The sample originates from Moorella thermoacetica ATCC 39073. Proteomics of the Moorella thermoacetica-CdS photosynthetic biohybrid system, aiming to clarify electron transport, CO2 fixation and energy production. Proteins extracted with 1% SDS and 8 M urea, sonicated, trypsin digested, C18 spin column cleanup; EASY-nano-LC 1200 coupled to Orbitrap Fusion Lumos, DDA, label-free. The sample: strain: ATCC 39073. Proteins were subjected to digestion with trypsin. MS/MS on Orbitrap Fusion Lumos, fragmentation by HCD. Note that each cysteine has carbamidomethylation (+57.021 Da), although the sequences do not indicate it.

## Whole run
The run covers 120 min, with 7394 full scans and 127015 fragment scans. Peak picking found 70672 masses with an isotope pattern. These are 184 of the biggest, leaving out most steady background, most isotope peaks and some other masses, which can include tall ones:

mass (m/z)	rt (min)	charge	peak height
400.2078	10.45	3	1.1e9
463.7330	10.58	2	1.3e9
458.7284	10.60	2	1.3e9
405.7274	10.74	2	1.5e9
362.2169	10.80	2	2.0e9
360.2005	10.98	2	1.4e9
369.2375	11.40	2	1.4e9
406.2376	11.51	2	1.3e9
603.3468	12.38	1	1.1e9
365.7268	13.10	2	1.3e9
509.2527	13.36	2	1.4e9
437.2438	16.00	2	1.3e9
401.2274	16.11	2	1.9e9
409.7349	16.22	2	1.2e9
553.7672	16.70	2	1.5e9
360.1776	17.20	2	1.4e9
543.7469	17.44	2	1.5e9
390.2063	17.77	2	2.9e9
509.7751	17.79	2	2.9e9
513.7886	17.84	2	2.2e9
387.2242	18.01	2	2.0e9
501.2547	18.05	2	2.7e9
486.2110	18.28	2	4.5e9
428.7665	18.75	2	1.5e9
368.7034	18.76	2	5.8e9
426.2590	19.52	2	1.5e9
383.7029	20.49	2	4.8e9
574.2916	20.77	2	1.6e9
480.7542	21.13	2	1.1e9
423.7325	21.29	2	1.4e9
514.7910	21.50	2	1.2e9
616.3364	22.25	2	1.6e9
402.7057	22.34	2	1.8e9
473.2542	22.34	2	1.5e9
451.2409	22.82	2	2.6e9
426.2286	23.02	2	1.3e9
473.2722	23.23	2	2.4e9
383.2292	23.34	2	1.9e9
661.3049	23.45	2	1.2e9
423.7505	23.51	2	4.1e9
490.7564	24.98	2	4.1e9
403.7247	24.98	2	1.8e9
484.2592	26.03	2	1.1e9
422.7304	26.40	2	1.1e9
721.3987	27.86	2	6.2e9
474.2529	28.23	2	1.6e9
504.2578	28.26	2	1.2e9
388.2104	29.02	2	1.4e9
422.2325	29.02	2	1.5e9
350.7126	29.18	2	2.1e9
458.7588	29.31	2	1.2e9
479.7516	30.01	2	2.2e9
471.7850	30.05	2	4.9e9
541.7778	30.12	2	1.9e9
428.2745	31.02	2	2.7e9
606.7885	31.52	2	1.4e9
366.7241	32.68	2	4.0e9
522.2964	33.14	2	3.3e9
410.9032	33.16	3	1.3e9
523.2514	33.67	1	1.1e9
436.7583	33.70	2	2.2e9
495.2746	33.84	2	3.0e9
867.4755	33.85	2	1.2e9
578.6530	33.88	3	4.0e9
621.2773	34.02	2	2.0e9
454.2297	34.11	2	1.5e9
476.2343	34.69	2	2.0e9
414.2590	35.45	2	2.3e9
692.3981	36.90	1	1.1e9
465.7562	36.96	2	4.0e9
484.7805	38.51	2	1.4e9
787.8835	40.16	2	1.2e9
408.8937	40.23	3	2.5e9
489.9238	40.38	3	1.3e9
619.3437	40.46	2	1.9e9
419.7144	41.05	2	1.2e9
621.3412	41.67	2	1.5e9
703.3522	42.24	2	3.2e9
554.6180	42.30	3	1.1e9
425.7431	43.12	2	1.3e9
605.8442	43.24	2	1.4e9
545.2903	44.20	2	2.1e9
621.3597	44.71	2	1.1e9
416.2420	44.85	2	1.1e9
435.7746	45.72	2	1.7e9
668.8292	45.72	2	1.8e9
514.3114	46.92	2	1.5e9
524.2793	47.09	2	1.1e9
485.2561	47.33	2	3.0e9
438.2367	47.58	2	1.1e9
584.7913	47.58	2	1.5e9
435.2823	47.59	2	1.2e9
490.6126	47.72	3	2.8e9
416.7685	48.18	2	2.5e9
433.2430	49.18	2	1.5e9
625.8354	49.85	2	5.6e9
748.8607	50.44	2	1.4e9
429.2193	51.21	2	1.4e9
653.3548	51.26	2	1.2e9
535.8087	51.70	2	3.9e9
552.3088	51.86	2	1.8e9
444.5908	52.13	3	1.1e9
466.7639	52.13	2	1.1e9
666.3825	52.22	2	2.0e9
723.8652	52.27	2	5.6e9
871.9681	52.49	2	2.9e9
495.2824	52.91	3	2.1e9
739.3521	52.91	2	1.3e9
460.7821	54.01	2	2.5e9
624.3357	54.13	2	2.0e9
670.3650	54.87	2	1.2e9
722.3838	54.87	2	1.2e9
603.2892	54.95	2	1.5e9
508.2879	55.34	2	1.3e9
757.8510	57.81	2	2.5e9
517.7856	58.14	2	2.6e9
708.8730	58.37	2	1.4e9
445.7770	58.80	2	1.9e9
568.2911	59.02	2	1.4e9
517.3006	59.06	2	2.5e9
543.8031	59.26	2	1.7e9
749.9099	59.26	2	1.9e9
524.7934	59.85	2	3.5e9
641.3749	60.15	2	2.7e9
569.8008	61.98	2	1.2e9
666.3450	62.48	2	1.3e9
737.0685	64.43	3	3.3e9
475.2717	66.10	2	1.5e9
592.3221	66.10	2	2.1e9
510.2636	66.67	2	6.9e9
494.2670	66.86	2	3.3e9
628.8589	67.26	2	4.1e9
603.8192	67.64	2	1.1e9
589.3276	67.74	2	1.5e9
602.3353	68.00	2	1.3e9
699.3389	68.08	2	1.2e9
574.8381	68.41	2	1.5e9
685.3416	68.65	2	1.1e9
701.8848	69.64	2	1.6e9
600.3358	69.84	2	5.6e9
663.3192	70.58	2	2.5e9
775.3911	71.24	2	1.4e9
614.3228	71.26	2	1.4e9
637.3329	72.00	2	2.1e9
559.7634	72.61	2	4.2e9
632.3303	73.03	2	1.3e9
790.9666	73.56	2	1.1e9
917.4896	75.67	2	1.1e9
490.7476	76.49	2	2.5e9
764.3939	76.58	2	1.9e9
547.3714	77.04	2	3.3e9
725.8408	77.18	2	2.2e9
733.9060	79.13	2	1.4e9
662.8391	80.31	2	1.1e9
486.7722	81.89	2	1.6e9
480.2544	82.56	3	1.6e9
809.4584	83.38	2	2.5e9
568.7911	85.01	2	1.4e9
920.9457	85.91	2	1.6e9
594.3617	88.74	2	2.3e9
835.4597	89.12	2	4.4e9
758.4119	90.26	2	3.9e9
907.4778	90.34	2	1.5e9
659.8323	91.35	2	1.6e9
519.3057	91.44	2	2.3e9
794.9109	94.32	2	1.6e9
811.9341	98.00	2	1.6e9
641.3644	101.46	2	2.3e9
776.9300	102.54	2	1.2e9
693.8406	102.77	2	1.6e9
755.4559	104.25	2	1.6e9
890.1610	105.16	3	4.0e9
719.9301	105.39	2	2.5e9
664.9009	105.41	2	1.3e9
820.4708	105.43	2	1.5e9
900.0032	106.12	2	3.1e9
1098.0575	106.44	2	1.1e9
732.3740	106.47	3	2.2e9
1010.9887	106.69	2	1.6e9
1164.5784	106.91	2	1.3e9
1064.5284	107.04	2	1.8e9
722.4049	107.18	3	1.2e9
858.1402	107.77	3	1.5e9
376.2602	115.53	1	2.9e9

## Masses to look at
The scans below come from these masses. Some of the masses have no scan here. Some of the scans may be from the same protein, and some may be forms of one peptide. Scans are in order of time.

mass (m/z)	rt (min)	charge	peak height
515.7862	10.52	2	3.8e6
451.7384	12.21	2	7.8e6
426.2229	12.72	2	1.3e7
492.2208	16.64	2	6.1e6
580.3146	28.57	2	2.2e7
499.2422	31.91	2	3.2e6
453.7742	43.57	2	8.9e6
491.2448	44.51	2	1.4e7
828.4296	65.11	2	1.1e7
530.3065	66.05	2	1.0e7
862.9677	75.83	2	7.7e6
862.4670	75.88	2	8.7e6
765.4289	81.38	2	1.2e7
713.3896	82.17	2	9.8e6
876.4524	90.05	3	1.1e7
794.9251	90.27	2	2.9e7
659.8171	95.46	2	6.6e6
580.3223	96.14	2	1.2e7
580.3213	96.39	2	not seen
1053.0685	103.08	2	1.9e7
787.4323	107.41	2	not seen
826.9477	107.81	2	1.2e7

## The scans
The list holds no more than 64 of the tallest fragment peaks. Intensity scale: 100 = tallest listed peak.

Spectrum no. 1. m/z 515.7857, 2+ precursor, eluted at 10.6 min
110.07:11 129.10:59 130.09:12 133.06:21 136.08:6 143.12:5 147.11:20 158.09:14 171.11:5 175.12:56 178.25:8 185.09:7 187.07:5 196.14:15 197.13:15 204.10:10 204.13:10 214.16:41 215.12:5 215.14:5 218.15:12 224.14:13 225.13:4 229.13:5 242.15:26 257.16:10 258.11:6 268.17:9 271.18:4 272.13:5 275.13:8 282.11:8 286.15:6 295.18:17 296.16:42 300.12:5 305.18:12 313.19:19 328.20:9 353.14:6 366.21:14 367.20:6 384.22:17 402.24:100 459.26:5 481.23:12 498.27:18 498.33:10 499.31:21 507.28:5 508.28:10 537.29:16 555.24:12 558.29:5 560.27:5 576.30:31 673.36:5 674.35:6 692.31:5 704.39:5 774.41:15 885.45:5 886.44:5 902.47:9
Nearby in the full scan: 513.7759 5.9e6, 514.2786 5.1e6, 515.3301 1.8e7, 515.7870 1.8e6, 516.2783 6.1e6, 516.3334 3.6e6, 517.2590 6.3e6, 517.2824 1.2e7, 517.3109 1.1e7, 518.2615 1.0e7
Peptide call: KQTLANAER
Confidence: 0.99
Protein: DNA mismatch repair protein MutS (mutS, Q2RJG2)
Annotated peaks:
158.09	y1-NH3
175.12	y1
257.16	b2
286.15	y2-H2O
507.28	prec-NH3++
560.27	y5
673.36	y6
774.41	y7
885.45	y8-NH3
902.47	y8

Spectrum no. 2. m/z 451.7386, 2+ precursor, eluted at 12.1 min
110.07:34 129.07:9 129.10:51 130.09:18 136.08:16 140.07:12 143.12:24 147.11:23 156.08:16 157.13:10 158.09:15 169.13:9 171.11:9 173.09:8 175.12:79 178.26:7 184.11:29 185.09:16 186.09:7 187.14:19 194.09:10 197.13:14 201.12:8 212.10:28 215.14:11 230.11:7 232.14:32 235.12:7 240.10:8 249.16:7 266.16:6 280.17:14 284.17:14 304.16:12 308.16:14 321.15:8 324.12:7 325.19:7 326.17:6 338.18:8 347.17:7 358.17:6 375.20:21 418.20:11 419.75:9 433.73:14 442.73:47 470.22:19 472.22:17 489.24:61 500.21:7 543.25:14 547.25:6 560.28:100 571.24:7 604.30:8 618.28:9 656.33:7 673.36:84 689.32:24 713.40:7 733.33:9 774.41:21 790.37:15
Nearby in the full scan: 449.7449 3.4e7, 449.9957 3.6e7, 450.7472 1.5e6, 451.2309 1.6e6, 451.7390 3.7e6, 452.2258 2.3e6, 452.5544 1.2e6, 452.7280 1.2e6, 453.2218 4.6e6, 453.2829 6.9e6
Relative to scan 1, the neutral mass is about 128.09 Da lighter. The peaks in common include scan 1's y1, y5, y6 and y7.
Peptide call: QTLANAER
Confidence: 0.99
Protein: DNA mismatch repair protein MutS (mutS, Q2RJG2)
Annotated peaks:
158.09	y1-NH3
175.12	y1
186.09	int(AN)
187.14	int(TL-CO)
197.13	int(TL-H2O)
212.10	b2-H2O
215.14	int(TL)
230.11	b2
304.16	y2
325.19	b3-H2O
326.17	b3-NH3
358.17	y3-NH3
375.20	y3
442.73	prec-H2O++
472.22	y4-NH3
489.24	y4
543.25	y5-NH3
560.28	y5
656.33	y6-NH3
673.36	y6
774.41	y7

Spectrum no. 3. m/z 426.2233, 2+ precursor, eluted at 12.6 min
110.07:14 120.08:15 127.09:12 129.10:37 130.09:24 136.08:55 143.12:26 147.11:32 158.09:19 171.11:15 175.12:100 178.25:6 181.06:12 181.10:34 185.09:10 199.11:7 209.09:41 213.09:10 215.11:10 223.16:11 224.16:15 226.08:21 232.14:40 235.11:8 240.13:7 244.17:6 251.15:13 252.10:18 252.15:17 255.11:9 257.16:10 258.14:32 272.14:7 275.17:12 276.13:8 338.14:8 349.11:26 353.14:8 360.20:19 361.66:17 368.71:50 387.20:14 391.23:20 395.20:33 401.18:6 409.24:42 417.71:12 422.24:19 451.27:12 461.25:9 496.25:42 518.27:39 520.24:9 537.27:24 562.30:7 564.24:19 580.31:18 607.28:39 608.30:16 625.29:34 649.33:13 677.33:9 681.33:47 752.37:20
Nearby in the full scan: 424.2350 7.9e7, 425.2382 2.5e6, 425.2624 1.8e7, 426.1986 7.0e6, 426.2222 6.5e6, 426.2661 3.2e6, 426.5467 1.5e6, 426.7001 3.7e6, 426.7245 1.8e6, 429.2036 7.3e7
Peptide call: VAYGTAGGR
Confidence: 0.99
Protein: DNA mismatch repair protein MutS (mutS, Q2RJG2)
Annotated peaks:
136.08	immonium Y
143.12	a2
158.09	y1-NH3
171.11	b2
175.12	y1
215.11	y2-NH3
232.14	y2
272.14	y3-NH3
360.20	y4
461.25	y5
518.27	y6
649.33	a8
677.33	b8
681.33	y7
752.37	y8

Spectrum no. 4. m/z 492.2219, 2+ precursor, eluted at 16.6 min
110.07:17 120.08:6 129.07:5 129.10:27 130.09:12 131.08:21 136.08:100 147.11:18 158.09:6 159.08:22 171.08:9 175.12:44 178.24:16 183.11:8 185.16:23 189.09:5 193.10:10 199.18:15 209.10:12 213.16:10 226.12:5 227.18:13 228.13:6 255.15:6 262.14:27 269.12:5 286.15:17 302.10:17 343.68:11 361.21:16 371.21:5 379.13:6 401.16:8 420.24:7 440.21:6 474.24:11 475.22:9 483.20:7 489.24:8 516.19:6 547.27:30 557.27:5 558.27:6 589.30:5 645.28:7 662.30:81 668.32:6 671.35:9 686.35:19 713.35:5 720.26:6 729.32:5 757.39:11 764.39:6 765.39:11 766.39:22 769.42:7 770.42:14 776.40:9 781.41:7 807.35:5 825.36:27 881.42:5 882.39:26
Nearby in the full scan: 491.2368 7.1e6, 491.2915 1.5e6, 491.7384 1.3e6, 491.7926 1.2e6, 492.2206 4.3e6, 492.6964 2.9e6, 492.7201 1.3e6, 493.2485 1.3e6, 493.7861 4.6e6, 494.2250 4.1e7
Peptide call: TGYN[+0.9840]GEVDK
Confidence: 0.99
Protein: DNA mismatch repair protein MutS (mutS, Q2RJG2)
Annotated peaks:
129.10	y1-H2O
130.09	y1-NH3
131.08	a2
136.08	immonium Y
147.11	y1
159.08	b2
262.14	y2
302.10	int(N[+0.9840]GE)
361.21	y3
401.16	int(N[+0.9840]GEV)
547.27	y5
645.28	y6-NH3
662.30	y6
807.35	y7-H2O
825.36	y7
882.39	y8

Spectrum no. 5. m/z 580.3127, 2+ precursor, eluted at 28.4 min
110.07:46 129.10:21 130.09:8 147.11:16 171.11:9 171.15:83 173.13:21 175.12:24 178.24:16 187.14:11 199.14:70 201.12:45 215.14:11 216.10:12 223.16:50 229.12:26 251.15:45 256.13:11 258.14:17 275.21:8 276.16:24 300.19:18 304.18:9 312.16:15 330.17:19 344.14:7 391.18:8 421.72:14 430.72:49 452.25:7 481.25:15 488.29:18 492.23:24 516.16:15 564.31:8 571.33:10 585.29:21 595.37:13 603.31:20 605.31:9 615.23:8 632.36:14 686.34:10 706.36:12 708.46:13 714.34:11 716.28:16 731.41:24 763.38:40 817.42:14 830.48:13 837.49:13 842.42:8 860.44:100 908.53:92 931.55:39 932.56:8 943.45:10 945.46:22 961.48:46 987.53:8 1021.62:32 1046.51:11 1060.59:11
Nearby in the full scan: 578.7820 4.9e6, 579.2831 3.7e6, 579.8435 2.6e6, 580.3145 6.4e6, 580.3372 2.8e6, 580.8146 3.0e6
Peptide call: VVTPGTITDEK
Confidence: 0.99
Protein: DNA mismatch repair protein MutS (mutS, Q2RJG2)
Annotated peaks:
129.10	y1-H2O
130.09	y1-NH3
147.11	y1
171.15	a2
199.14	b2
256.13	int(TPG)
258.14	y2-H2O
276.16	y2
300.19	b3
312.16	int(ITD-H2O)
330.17	int(ITD)
391.18	y3
421.72	y8-H2O++
430.72	y8++
481.25	y9++
492.23	y4
585.29	int(PGTITD)
605.31	y5
706.36	y6
763.38	y7
842.42	y8-H2O
860.44	y8
961.48	y9
Likely interfering peptide: HLAELHLVAR/2 at m/z 579.84, with y1 175.12, b2 251.15, b5 564.31, y5 595.37, y6 708.46, y7 837.49, y8 908.53, y9 1021.62

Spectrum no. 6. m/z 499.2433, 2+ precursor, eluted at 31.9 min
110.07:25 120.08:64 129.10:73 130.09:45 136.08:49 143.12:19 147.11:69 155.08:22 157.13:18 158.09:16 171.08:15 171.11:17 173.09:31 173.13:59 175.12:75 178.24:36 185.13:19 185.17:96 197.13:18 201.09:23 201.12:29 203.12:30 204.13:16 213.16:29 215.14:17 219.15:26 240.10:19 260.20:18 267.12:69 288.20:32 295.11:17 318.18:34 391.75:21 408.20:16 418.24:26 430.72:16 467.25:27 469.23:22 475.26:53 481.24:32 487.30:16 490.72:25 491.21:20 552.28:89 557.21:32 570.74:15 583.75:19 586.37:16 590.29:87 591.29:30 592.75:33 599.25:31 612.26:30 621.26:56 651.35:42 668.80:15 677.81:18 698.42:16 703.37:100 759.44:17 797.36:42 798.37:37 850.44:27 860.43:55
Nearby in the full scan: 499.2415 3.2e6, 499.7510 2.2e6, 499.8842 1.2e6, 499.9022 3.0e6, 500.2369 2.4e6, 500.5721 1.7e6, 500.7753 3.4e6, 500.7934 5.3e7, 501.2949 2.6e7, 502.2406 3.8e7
Peptide call: M[+15.9949]FLDQATR
Confidence: 0.99
Protein: DNA mismatch repair protein MutS (mutS, Q2RJG2)
Annotated peaks:
120.08	immonium F
158.09	y1-NH3
175.12	y1
267.12	a2
295.11	b2
408.20	b3
467.25	prec-CH4SO++
475.26	y4
590.29	y5
703.37	y6
850.44	y7
Likely interfering peptide: EAFVAYNGK/2 at m/z 499.75, with y1 147.11, b2 201.09, y2 204.13, y3 318.18, y4 481.24, y5 552.28, y6 651.35

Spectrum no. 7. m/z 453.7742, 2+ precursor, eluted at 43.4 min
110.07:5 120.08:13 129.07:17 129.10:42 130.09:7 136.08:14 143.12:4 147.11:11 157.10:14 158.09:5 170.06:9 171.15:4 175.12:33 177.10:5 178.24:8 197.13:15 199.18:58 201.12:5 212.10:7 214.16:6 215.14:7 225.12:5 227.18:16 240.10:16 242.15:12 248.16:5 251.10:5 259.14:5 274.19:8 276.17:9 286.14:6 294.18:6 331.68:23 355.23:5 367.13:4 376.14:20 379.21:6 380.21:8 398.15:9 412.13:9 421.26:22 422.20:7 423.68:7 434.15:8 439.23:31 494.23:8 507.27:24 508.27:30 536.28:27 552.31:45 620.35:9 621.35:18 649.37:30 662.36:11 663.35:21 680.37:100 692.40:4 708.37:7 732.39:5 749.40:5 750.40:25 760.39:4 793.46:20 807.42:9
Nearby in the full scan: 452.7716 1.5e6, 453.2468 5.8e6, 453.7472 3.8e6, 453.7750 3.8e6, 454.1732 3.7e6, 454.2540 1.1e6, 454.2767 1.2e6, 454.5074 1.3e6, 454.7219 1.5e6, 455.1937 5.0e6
Peptide call: LLQIYTR
Confidence: 0.99
Protein: DNA mismatch repair protein MutS (mutS, Q2RJG2)
Annotated peaks:
136.08	immonium Y
158.09	y1-NH3
175.12	y1
199.18	a2
214.16	int(LQ-CO)
227.18	b2
242.15	int(LQ)
259.14	y2-NH3
276.17	y2
331.68	y5-H2O++
355.23	b3
422.20	y3-NH3
439.23	y3
552.31	y4
662.36	y5-H2O
663.35	y5-NH3
680.37	y5
793.46	y6
Likely interfering peptide: GVEIGAGFR/2 at m/z 453.25, with b2 157.10, b3 286.14, y3 379.21, y5 507.27, y6 620.35, y7 749.40

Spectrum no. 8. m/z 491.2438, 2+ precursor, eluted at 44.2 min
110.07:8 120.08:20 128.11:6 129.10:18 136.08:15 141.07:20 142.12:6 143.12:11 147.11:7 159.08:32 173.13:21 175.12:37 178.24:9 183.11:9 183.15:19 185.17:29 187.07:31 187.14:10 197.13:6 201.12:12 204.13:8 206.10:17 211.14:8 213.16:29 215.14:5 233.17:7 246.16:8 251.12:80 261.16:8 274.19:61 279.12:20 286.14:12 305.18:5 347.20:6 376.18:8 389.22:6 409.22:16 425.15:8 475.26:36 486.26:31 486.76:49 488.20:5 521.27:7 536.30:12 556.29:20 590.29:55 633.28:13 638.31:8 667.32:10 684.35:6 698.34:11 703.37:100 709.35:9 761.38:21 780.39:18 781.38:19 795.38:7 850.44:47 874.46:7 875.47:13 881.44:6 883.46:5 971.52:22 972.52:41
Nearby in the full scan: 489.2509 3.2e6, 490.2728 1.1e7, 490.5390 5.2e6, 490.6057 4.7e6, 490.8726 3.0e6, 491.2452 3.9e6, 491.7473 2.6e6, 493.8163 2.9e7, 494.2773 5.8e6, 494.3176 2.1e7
Against scan 6, this peptide measures about 16.00 Da lighter. The peaks in common include scan 6's y1, y4, y5, y6 and y7. Moved by the same mass: that scan's b2 to 279.12.
Peptide call: MFLDQATR
Confidence: 0.99
Protein: DNA mismatch repair protein MutS (mutS, Q2RJG2)
Annotated peaks:
120.08	immonium F
175.12	y1
251.12	a2
279.12	b2
347.20	y3
376.18	int(FLD)
475.26	y4
590.29	y5
703.37	y6
850.44	y7
Likely interfering peptide: GEVLVPLKEDDVR/3 at m/z 490.27, with b2 187.07, y2 274.19, b3 286.14, y3 389.22, y5 633.28, y6 761.38, y7 874.46, y8 971.52

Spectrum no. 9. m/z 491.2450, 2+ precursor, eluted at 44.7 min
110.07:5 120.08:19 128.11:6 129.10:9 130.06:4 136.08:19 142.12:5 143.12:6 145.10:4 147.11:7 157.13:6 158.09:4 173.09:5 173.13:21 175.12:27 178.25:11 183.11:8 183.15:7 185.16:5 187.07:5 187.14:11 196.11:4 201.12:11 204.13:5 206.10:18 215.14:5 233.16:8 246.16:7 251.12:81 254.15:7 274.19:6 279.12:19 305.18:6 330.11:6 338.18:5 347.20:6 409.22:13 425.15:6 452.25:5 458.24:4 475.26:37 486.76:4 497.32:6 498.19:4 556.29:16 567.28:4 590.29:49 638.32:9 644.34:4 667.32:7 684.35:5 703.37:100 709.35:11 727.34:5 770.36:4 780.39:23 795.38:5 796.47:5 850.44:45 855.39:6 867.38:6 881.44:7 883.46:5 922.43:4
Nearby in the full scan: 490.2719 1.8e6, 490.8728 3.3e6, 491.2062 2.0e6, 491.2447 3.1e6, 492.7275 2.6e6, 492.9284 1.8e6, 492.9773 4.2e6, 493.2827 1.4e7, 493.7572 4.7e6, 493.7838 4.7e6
The same precursor as scan 8 and at about the same time. Shared peaks include scan 8's b2, y1, y3, y4, y5, y6 and y7.
Peptide call: MFLDQATR
Confidence: 0.99
Protein: DNA mismatch repair protein MutS (mutS, Q2RJG2)
Annotated peaks:
120.08	immonium F
145.10	int(AT-CO)
158.09	y1-NH3
173.09	int(AT)
175.12	y1
251.12	a2
279.12	b2
347.20	y3
458.24	y4-NH3
475.26	y4
590.29	y5
703.37	y6
850.44	y7
Likely interfering peptide: VTAAADFTGK/2 at m/z 490.76, with y1 147.11, b2 201.12, y2 204.13, y3 305.18, y4 452.25, y6 638.32, y7 709.35, y8 780.39, y9 881.44

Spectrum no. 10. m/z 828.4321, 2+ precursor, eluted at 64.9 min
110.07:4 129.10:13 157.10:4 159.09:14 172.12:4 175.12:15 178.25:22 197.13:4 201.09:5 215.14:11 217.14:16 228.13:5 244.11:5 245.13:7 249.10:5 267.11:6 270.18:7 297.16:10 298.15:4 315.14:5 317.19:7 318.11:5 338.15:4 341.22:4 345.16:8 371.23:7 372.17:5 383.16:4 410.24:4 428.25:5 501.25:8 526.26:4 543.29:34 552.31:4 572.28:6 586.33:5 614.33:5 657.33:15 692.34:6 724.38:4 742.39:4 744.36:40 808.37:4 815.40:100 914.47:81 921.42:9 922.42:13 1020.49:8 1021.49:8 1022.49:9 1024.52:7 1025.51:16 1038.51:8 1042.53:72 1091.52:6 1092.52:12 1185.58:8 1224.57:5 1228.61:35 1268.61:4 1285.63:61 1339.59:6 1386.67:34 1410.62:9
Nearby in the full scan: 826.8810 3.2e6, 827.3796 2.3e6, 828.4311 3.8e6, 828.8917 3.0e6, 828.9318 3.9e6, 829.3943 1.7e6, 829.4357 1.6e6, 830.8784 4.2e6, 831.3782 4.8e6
Peptide call: GVITGWQVASNPEAAR
Confidence: 0.99
Protein: DNA mismatch repair protein MutS (mutS, Q2RJG2)
Annotated peaks:
129.10	a2
157.10	b2
159.09	immonium W
175.12	y1
197.13	int(IT-H2O)
201.09	int(EA)
215.14	int(IT)
228.13	int(QV)
244.11	int(GW)
270.18	b3
315.14	int(WQ)
317.19	y3
345.16	int(TGW)
371.23	b4
372.17	int(GWQ)
410.24	b5-H2O
428.25	b5
526.26	y5-NH3
543.29	y5
586.33	a6
614.33	b6
657.33	y6
724.38	b7-H2O
742.39	b7
744.36	y7
815.40	y8
914.47	y9
1024.52	y10-H2O
1025.51	y10-NH3
1042.53	y10
1228.61	y11
1268.61	y12-NH3
1285.63	y12
1386.67	y13

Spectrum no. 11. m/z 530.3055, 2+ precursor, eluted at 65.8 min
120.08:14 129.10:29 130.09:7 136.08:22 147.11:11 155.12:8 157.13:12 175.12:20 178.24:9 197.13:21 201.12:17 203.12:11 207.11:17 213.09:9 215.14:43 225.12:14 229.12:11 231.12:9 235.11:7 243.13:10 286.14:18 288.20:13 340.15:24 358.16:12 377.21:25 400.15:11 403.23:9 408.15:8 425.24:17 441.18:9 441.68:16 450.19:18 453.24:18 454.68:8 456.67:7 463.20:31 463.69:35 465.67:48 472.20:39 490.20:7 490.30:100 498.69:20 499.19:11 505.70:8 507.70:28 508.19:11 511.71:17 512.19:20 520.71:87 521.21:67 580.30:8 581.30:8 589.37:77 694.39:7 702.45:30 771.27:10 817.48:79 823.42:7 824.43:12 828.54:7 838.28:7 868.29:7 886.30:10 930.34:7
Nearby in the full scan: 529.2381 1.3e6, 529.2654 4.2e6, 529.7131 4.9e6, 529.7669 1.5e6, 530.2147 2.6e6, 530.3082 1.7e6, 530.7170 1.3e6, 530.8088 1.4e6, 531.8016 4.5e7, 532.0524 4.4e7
Peptide call: ELDLVLTTR
Confidence: 0.99
Protein: DNA mismatch repair protein MutS (mutS, Q2RJG2)
Annotated peaks:
175.12	y1
215.14	a2
225.12	b2-H2O
243.13	b2
340.15	b3-H2O
358.16	b3
377.21	y3
453.24	b4-H2O
490.30	y4
589.37	y5
702.45	y6
817.48	y7

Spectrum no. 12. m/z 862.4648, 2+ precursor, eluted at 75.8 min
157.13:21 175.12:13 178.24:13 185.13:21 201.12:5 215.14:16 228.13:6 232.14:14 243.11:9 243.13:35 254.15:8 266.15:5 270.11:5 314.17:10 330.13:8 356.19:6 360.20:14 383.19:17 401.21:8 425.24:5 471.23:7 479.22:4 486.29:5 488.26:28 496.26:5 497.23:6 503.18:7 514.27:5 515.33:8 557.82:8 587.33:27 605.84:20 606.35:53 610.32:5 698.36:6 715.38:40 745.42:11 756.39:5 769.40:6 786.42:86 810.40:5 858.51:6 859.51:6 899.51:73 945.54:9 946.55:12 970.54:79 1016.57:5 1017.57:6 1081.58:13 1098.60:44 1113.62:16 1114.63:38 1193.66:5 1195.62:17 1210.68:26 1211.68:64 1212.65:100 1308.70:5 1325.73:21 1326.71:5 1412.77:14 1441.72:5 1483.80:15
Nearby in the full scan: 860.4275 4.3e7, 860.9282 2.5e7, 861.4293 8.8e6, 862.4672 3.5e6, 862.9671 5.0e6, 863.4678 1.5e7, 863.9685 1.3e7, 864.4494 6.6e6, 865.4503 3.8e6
Peptide call: ALVDDPPASITEGGIIR
Confidence: 0.99
Protein: DNA mismatch repair protein MutS (mutS, Q2RJG2)
Annotated peaks:
157.13	a2
175.12	y1
185.13	b2
515.33	y5
605.84	y12++
745.42	y7
858.51	y8
859.51	y8 13C
945.54	y9
1016.57	y10
1017.57	y10 13C
1113.62	y11
1193.66	y12-NH3
1210.68	y12

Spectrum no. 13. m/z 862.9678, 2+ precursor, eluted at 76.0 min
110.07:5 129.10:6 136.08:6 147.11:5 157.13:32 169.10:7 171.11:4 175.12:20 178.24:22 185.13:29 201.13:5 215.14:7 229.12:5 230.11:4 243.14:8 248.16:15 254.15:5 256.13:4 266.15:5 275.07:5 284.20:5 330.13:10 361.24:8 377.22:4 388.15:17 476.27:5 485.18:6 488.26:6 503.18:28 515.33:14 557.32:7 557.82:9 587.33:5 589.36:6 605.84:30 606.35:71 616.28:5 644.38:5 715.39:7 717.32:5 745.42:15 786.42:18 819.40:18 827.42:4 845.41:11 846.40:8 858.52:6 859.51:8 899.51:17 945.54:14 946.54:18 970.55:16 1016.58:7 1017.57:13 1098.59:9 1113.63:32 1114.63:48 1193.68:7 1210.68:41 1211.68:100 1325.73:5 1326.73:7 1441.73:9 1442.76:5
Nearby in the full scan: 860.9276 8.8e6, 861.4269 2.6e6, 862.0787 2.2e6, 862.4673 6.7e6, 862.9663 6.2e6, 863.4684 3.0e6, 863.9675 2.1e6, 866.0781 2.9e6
Peptide call: ALVDDPPASITEGGIIR at M+1
Confidence: 0.99
Protein: DNA mismatch repair protein MutS (mutS, Q2RJG2)
Annotated peaks:
157.13	a2
175.12	y1
185.13	b2
256.13	int(PAS)
266.15	int(PPA)
284.20	b3
515.33	y5
557.32	y11++
557.82	y11++ 13C
605.84	y12++
606.35	y12++ 13C
644.38	y6
745.42	y7
858.52	y8
945.54	y9
946.54	y9 13C
1016.58	y10
1017.57	y10 13C
1113.63	y11
1114.63	y11 13C
1210.68	y12
1211.68	y12 13C

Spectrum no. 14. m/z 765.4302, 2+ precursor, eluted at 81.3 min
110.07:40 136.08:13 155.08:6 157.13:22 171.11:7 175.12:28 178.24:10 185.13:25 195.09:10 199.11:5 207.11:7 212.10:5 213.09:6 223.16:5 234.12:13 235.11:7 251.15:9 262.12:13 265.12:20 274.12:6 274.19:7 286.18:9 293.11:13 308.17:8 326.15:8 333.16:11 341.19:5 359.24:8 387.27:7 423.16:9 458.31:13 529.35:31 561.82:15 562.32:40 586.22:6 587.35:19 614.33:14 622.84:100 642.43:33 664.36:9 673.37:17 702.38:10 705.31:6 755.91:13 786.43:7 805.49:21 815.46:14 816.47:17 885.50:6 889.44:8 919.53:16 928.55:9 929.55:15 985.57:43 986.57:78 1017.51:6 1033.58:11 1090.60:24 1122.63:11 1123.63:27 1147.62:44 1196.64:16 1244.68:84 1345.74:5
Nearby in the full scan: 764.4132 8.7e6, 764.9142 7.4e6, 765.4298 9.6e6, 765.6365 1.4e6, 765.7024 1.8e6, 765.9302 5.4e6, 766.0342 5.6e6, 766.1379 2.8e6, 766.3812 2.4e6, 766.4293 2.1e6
Peptide call: ALTPGGNNYLAAIVR
Confidence: 0.90
Protein: DNA mismatch repair protein MutS (mutS, Q2RJG2)
Annotated peaks:
136.08	immonium Y
155.08	int(PG)
157.13	a2
171.11	int(TP-CO)
175.12	y1
185.13	b2
199.11	int(TP)
212.10	int(PGG)
274.19	y2
286.18	b3
326.15	int(PGGN)
387.27	y3
458.31	y4
529.35	y5
614.33	y12-NH3++
622.84	y12++
642.43	y6
664.36	y13-H2O++
673.37	y13++
805.49	y7
919.53	y8
1033.58	y9
1090.60	y10
1147.62	y11
1244.68	y12

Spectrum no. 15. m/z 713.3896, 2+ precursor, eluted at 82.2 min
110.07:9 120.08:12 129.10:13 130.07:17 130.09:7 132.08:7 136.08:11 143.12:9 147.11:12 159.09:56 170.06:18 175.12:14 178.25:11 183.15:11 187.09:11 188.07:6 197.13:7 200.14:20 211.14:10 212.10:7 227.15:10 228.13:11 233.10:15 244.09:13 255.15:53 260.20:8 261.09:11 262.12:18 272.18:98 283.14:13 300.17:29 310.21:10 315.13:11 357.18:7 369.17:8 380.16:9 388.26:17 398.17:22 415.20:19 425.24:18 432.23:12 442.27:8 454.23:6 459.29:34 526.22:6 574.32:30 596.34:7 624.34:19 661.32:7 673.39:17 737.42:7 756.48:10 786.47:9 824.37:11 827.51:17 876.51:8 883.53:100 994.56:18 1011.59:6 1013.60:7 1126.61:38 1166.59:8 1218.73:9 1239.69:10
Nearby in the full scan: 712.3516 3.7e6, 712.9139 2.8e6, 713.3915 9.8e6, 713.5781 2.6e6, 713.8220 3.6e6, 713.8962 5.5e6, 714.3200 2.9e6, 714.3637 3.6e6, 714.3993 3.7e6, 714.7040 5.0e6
Peptide call: WLDQPLVDAGAIK
Confidence: 0.99
Protein: DNA mismatch repair protein MutS (mutS, Q2RJG2)
Annotated peaks:
129.10	y1-H2O
130.09	y1-NH3
147.11	y1
159.09	immonium W
183.15	int(PL-CO)
211.14	int(PL)
244.09	int(DQ)
260.20	y2
272.18	a2
300.17	b2
310.21	int(PLV)
315.13	int(DAGA)
357.18	int(LDQ)
388.26	y4
415.20	b3
425.24	int(PLVD)
442.27	y9++
454.23	int(LDQP)
459.29	y5
574.32	y6
673.39	y7
786.47	y8
883.53	y9
994.56	y10-NH3
1011.59	y10
1126.61	y11
1166.59	b11
1239.69	y12

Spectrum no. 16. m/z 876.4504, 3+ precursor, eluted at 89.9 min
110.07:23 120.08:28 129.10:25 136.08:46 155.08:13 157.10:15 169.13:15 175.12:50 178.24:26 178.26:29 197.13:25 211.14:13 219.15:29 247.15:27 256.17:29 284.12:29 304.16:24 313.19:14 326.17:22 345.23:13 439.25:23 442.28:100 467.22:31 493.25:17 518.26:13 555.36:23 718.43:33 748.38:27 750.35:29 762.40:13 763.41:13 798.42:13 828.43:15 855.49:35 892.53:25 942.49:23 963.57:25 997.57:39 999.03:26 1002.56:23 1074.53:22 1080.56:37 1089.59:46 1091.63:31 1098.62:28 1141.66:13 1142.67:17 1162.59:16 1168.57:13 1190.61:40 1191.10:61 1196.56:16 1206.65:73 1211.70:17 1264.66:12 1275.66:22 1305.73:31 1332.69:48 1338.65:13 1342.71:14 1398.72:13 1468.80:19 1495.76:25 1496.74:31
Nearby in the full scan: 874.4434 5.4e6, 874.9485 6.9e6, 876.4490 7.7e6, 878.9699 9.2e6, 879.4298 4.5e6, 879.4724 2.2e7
Peptide call: VFGYYIEVTRPNLPQVPADYER at M+1
Confidence: 0.99
Protein: DNA mismatch repair protein MutS (mutS, Q2RJG2)
Annotated peaks:
120.08	immonium F
136.08	immonium Y
175.12	y1
219.15	a2
247.15	b2
284.12	int(PAD)
304.16	b3
467.22	b4
750.35	y6
828.43	y14++
942.49	y16++
999.03	y17++
1074.53	y9
1080.56	b19++
1190.61	y20++
1398.72	y12

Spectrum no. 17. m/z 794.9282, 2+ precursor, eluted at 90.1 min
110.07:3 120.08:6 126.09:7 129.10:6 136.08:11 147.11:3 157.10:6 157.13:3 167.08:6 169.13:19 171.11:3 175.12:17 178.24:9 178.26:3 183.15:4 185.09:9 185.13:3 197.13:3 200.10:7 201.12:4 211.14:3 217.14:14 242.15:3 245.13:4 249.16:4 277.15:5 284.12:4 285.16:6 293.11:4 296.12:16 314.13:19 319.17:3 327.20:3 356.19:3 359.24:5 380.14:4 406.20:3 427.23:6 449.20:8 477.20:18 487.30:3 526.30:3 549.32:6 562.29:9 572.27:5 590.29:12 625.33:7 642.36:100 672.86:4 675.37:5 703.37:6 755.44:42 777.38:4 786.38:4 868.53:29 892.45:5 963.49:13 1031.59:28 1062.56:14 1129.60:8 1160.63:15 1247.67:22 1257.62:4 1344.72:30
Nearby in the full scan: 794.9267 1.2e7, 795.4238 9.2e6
Peptide call: LMPSEYLLPGELAR
Confidence: 0.99
Protein: DNA mismatch repair protein MutS (mutS, Q2RJG2)
Annotated peaks:
136.08	immonium Y
157.10	int(PS-CO)
157.13	int(LA-CO)
167.08	int(PS-H2O)
175.12	y1
183.15	int(LP-CO)
185.09	int(PS)
185.13	int(LA)
211.14	int(LP)
217.14	a2
245.13	b2
249.16	int(YL-CO)
277.15	int(YL)
284.12	int(PGE)
293.11	int(EY)
296.12	int(PSE-H2O)
314.13	int(PSE)
359.24	y3
380.14	int(SEY)
406.20	int(EYL)
477.20	int(PSEY)
590.29	int(PSEYL)
625.33	y6-NH3
642.36	y6
672.86	y12++
703.37	int(PSEYLL)
755.44	y7
868.53	y8
1031.59	y9
1160.63	y10
1247.67	y11
1344.72	y12

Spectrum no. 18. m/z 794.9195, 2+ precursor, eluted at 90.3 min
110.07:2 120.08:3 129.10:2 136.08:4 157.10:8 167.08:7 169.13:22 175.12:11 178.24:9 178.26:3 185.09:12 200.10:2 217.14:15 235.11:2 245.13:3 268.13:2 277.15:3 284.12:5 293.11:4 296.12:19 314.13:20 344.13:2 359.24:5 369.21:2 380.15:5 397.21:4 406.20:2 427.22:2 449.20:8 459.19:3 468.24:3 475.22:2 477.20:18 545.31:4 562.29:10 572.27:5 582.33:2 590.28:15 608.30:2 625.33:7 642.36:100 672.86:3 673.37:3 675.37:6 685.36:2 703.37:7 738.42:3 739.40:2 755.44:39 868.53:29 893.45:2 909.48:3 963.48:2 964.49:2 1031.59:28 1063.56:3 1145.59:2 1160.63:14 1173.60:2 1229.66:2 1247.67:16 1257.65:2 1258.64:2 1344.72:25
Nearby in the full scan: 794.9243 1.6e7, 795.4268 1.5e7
Same precursor as scan 17 and at about the same time. Shared peaks include scan 17's y6, y7, y8, y9, y10, y11, y12 and y12++.
Peptide call: LMPSEYLLPGELAR
Confidence: 0.90
Protein: DNA mismatch repair protein MutS (mutS, Q2RJG2)
Annotated peaks:
136.08	immonium Y
157.10	int(PS-CO)
167.08	int(PS-H2O)
175.12	y1
185.09	int(PS)
217.14	a2
245.13	b2
284.12	int(PGE)
293.11	int(EY)
296.12	int(PSE-H2O)
314.13	int(PSE)
359.24	y3
380.15	int(SEY)
397.21	int(LPGE)
406.20	int(EYL)
468.24	int(PGELA)
477.20	int(PSEY)
545.31	y5
590.28	int(PSEYL)
625.33	y6-NH3
642.36	y6
672.86	y12++
673.37	y12++ 13C
703.37	int(PSEYLL)
738.42	y7-NH3
755.44	y7
868.53	y8
1031.59	y9
1160.63	y10
1229.66	y11-H2O
1247.67	y11
1344.72	y12

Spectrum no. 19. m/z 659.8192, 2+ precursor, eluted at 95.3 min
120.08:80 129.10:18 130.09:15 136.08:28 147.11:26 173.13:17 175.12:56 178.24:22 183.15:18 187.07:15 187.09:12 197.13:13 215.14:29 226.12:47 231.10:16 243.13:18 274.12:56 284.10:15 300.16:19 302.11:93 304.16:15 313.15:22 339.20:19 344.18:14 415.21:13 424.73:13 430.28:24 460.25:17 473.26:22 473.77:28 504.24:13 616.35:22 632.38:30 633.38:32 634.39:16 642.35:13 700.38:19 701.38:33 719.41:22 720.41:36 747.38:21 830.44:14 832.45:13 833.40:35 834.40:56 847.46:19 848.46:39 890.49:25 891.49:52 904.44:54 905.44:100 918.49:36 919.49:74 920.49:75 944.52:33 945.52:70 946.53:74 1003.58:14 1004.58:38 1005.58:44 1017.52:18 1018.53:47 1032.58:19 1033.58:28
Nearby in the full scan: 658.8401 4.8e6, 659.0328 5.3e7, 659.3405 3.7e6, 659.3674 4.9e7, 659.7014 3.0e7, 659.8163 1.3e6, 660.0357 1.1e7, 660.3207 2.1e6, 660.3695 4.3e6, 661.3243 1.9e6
Peptide call: DWIASLEAEER
Confidence: 0.99
Protein: DNA mismatch repair protein MutS (mutS, Q2RJG2)
Annotated peaks:
175.12	y1
274.12	a2
302.11	b2
304.16	y2
504.24	y4
833.40	y7
904.44	y8
1017.52	y9
Likely interfering peptide: LRPGEFFALPQSPQLFK/3 at m/z 659.03, with y1 147.11, y5 632.38, b6 700.38, y6 719.41, b8 918.49, y8 944.52

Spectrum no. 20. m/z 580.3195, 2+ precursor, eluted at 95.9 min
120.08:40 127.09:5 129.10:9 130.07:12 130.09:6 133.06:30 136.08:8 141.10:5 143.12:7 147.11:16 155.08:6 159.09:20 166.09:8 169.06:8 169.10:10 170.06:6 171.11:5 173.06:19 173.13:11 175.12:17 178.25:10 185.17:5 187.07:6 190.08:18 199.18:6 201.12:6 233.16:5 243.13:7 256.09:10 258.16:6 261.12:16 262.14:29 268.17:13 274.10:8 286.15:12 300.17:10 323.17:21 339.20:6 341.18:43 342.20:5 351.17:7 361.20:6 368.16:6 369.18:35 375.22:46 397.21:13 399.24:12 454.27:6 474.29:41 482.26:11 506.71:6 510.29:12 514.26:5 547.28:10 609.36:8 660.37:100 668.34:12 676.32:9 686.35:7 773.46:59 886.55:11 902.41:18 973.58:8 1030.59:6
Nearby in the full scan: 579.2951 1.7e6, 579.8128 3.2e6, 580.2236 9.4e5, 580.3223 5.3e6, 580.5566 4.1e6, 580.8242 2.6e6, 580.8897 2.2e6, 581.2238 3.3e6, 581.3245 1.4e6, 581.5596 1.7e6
Peptide call: EGSLLWVLDK
Confidence: 0.99
Protein: DNA mismatch repair protein MutS (mutS, Q2RJG2)
Annotated peaks:
129.10	y1-H2O
130.09	y1-NH3
147.11	y1
159.09	immonium W
169.06	b2-H2O
173.13	int(SL-CO)
187.07	b2
201.12	int(SL)
256.09	b3-H2O
258.16	int(WV-CO)
262.14	y2
274.10	b3
286.15	int(WV)
300.17	int(LW)
369.18	b4-H2O
375.22	y3
399.24	int(LWV)
474.29	y4
482.26	b5-H2O
514.26	int(WVLD)
660.37	y5
668.34	b6-H2O
686.35	b6
773.46	y6
886.55	y7
973.58	y8
1030.59	y9

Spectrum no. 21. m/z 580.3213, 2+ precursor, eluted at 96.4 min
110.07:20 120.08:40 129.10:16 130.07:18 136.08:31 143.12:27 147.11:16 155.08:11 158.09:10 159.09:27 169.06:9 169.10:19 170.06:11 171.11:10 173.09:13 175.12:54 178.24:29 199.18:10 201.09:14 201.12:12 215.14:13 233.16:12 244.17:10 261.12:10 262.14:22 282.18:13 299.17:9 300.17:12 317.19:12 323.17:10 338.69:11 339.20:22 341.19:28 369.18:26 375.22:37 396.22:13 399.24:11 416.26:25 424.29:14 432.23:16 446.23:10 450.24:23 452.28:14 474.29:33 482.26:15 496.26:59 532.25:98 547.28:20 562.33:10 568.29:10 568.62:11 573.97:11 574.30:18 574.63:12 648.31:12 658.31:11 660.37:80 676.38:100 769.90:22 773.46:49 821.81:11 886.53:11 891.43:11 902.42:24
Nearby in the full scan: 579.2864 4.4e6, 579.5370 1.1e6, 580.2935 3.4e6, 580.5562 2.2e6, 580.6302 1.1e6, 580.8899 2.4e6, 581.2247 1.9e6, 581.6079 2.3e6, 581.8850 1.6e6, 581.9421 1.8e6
Same precursor as scan 20. The peaks in common include scan 20's y1, y2, y3, y4, y5 and y6.
Peptide call: EGSLLWVLDK
Confidence: 0.99
Protein: DNA mismatch repair protein MutS (mutS, Q2RJG2)
Annotated peaks:
129.10	y1-H2O
147.11	y1
159.09	immonium W
169.06	b2-H2O
262.14	y2
369.18	b4-H2O
375.22	y3
399.24	int(LWV)
474.29	y4
482.26	b5-H2O
660.37	y5
773.46	y6

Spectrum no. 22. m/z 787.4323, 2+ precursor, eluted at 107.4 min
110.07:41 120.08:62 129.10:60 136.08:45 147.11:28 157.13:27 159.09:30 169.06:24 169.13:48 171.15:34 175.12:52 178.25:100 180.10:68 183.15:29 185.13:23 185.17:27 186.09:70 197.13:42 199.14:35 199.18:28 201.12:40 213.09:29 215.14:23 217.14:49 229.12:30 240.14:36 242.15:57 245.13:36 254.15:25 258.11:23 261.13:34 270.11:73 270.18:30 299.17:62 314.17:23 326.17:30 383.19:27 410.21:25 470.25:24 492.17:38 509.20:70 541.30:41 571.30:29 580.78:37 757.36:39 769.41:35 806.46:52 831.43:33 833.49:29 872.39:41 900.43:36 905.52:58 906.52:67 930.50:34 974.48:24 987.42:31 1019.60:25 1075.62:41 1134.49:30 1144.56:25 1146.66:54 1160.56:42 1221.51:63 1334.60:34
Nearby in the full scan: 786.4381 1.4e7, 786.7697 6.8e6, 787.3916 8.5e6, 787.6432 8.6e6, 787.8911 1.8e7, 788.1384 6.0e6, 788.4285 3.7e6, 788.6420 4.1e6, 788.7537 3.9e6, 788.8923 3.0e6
Peptide call: QEAVAELVEGFILR
Confidence: 0.80
Protein: DNA mismatch repair protein MutS (mutS, Q2RJG2), if the peptide is right
Annotated peaks:
120.08	immonium F
175.12	y1
258.11	b2
410.21	b4-H2O
833.49	y7
1075.62	y9
1146.66	y10
Likely interfering peptide: LM[+15.9949]IDKDVVDDLLGQLQLSFDDGETHWK/4 at m/z 787.39, with y1 147.11, b2 261.13, y3 470.25, y4 571.30, y6 757.36, b7 831.43, y7 872.39, b8 930.50, y8 987.42, y9 1134.49, b10 1160.56, y11 1334.60

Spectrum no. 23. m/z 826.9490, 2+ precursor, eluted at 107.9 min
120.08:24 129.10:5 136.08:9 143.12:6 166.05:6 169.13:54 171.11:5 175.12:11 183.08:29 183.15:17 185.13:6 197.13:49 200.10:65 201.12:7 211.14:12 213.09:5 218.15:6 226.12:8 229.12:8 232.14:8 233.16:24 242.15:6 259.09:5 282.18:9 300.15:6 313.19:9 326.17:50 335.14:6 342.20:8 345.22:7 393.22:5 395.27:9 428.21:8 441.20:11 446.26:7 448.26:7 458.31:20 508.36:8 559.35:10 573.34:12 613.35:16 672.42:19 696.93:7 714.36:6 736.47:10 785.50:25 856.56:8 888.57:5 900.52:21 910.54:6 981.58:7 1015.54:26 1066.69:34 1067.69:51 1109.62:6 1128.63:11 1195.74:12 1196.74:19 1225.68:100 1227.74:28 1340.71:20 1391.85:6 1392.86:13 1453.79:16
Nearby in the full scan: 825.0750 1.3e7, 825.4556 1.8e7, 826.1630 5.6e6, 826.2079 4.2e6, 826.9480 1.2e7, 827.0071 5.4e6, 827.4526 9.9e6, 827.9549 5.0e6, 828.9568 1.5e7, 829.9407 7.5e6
Peptide call: AQLDPLDDLVDLLGR
Confidence: 0.99
Protein: DNA mismatch repair protein MutS (mutS, Q2RJG2)
Annotated peaks:
175.12	y1
183.08	b2-NH3
200.10	b2
232.14	y2
313.19	b3
326.17	int(LDP)
342.20	int(DLL)
345.22	y3
428.21	b4
441.20	int(DPLD)
458.31	y4
573.34	y5
613.35	y11++
785.50	y7
900.52	y8
1015.54	y9
1128.63	y10
1225.68	y11
1340.71	y12
1453.79	y13

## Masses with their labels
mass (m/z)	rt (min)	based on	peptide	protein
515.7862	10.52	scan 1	KQTLANAER	mutS
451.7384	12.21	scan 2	QTLANAER	mutS
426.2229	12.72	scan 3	VAYGTAGGR	mutS
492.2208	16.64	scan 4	TGYN[+0.9840]GEVDK	mutS
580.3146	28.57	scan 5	VVTPGTITDEK	mutS
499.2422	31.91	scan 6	M[+15.9949]FLDQATR	mutS
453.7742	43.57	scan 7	LLQIYTR	mutS
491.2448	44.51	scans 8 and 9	MFLDQATR	mutS
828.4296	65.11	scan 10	GVITGWQVASNPEAAR	mutS
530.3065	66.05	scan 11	ELDLVLTTR	mutS
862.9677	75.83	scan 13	ALVDDPPASITEGGIIR at M+1	mutS
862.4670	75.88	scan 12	ALVDDPPASITEGGIIR	mutS
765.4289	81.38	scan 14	ALTPGGNNYLAAIVR	mutS
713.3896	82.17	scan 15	WLDQPLVDAGAIK	mutS
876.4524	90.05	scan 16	VFGYYIEVTRPNLPQVPADYER at M+1	mutS
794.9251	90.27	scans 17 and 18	LMPSEYLLPGELAR	mutS
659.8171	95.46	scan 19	DWIASLEAEER	mutS
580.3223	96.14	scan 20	EGSLLWVLDK	mutS
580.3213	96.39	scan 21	EGSLLWVLDK	mutS
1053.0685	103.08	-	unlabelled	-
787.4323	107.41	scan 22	QEAVAELVEGFILR (uncertain)	mutS, if the peptide is right
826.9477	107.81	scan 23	AQLDPLDDLVDLLGR	mutS

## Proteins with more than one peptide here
- Scans 1, 2, 3, 4, 5, 6, 7, 8, 9, 10, 11, 12, 13, 14, 15, 16, 17, 18, 19, 20, 21 and 23: 17 peptides of DNA mismatch repair protein MutS (mutS, Q2RJG2). These scans cover residues 47-55, 108-133, 168-181, 188-210, 265-272, 287-296, 309-321, 357-365, 397-437, 447-457 and 472-502 of its 863 residues. Scan 22 may belong here too.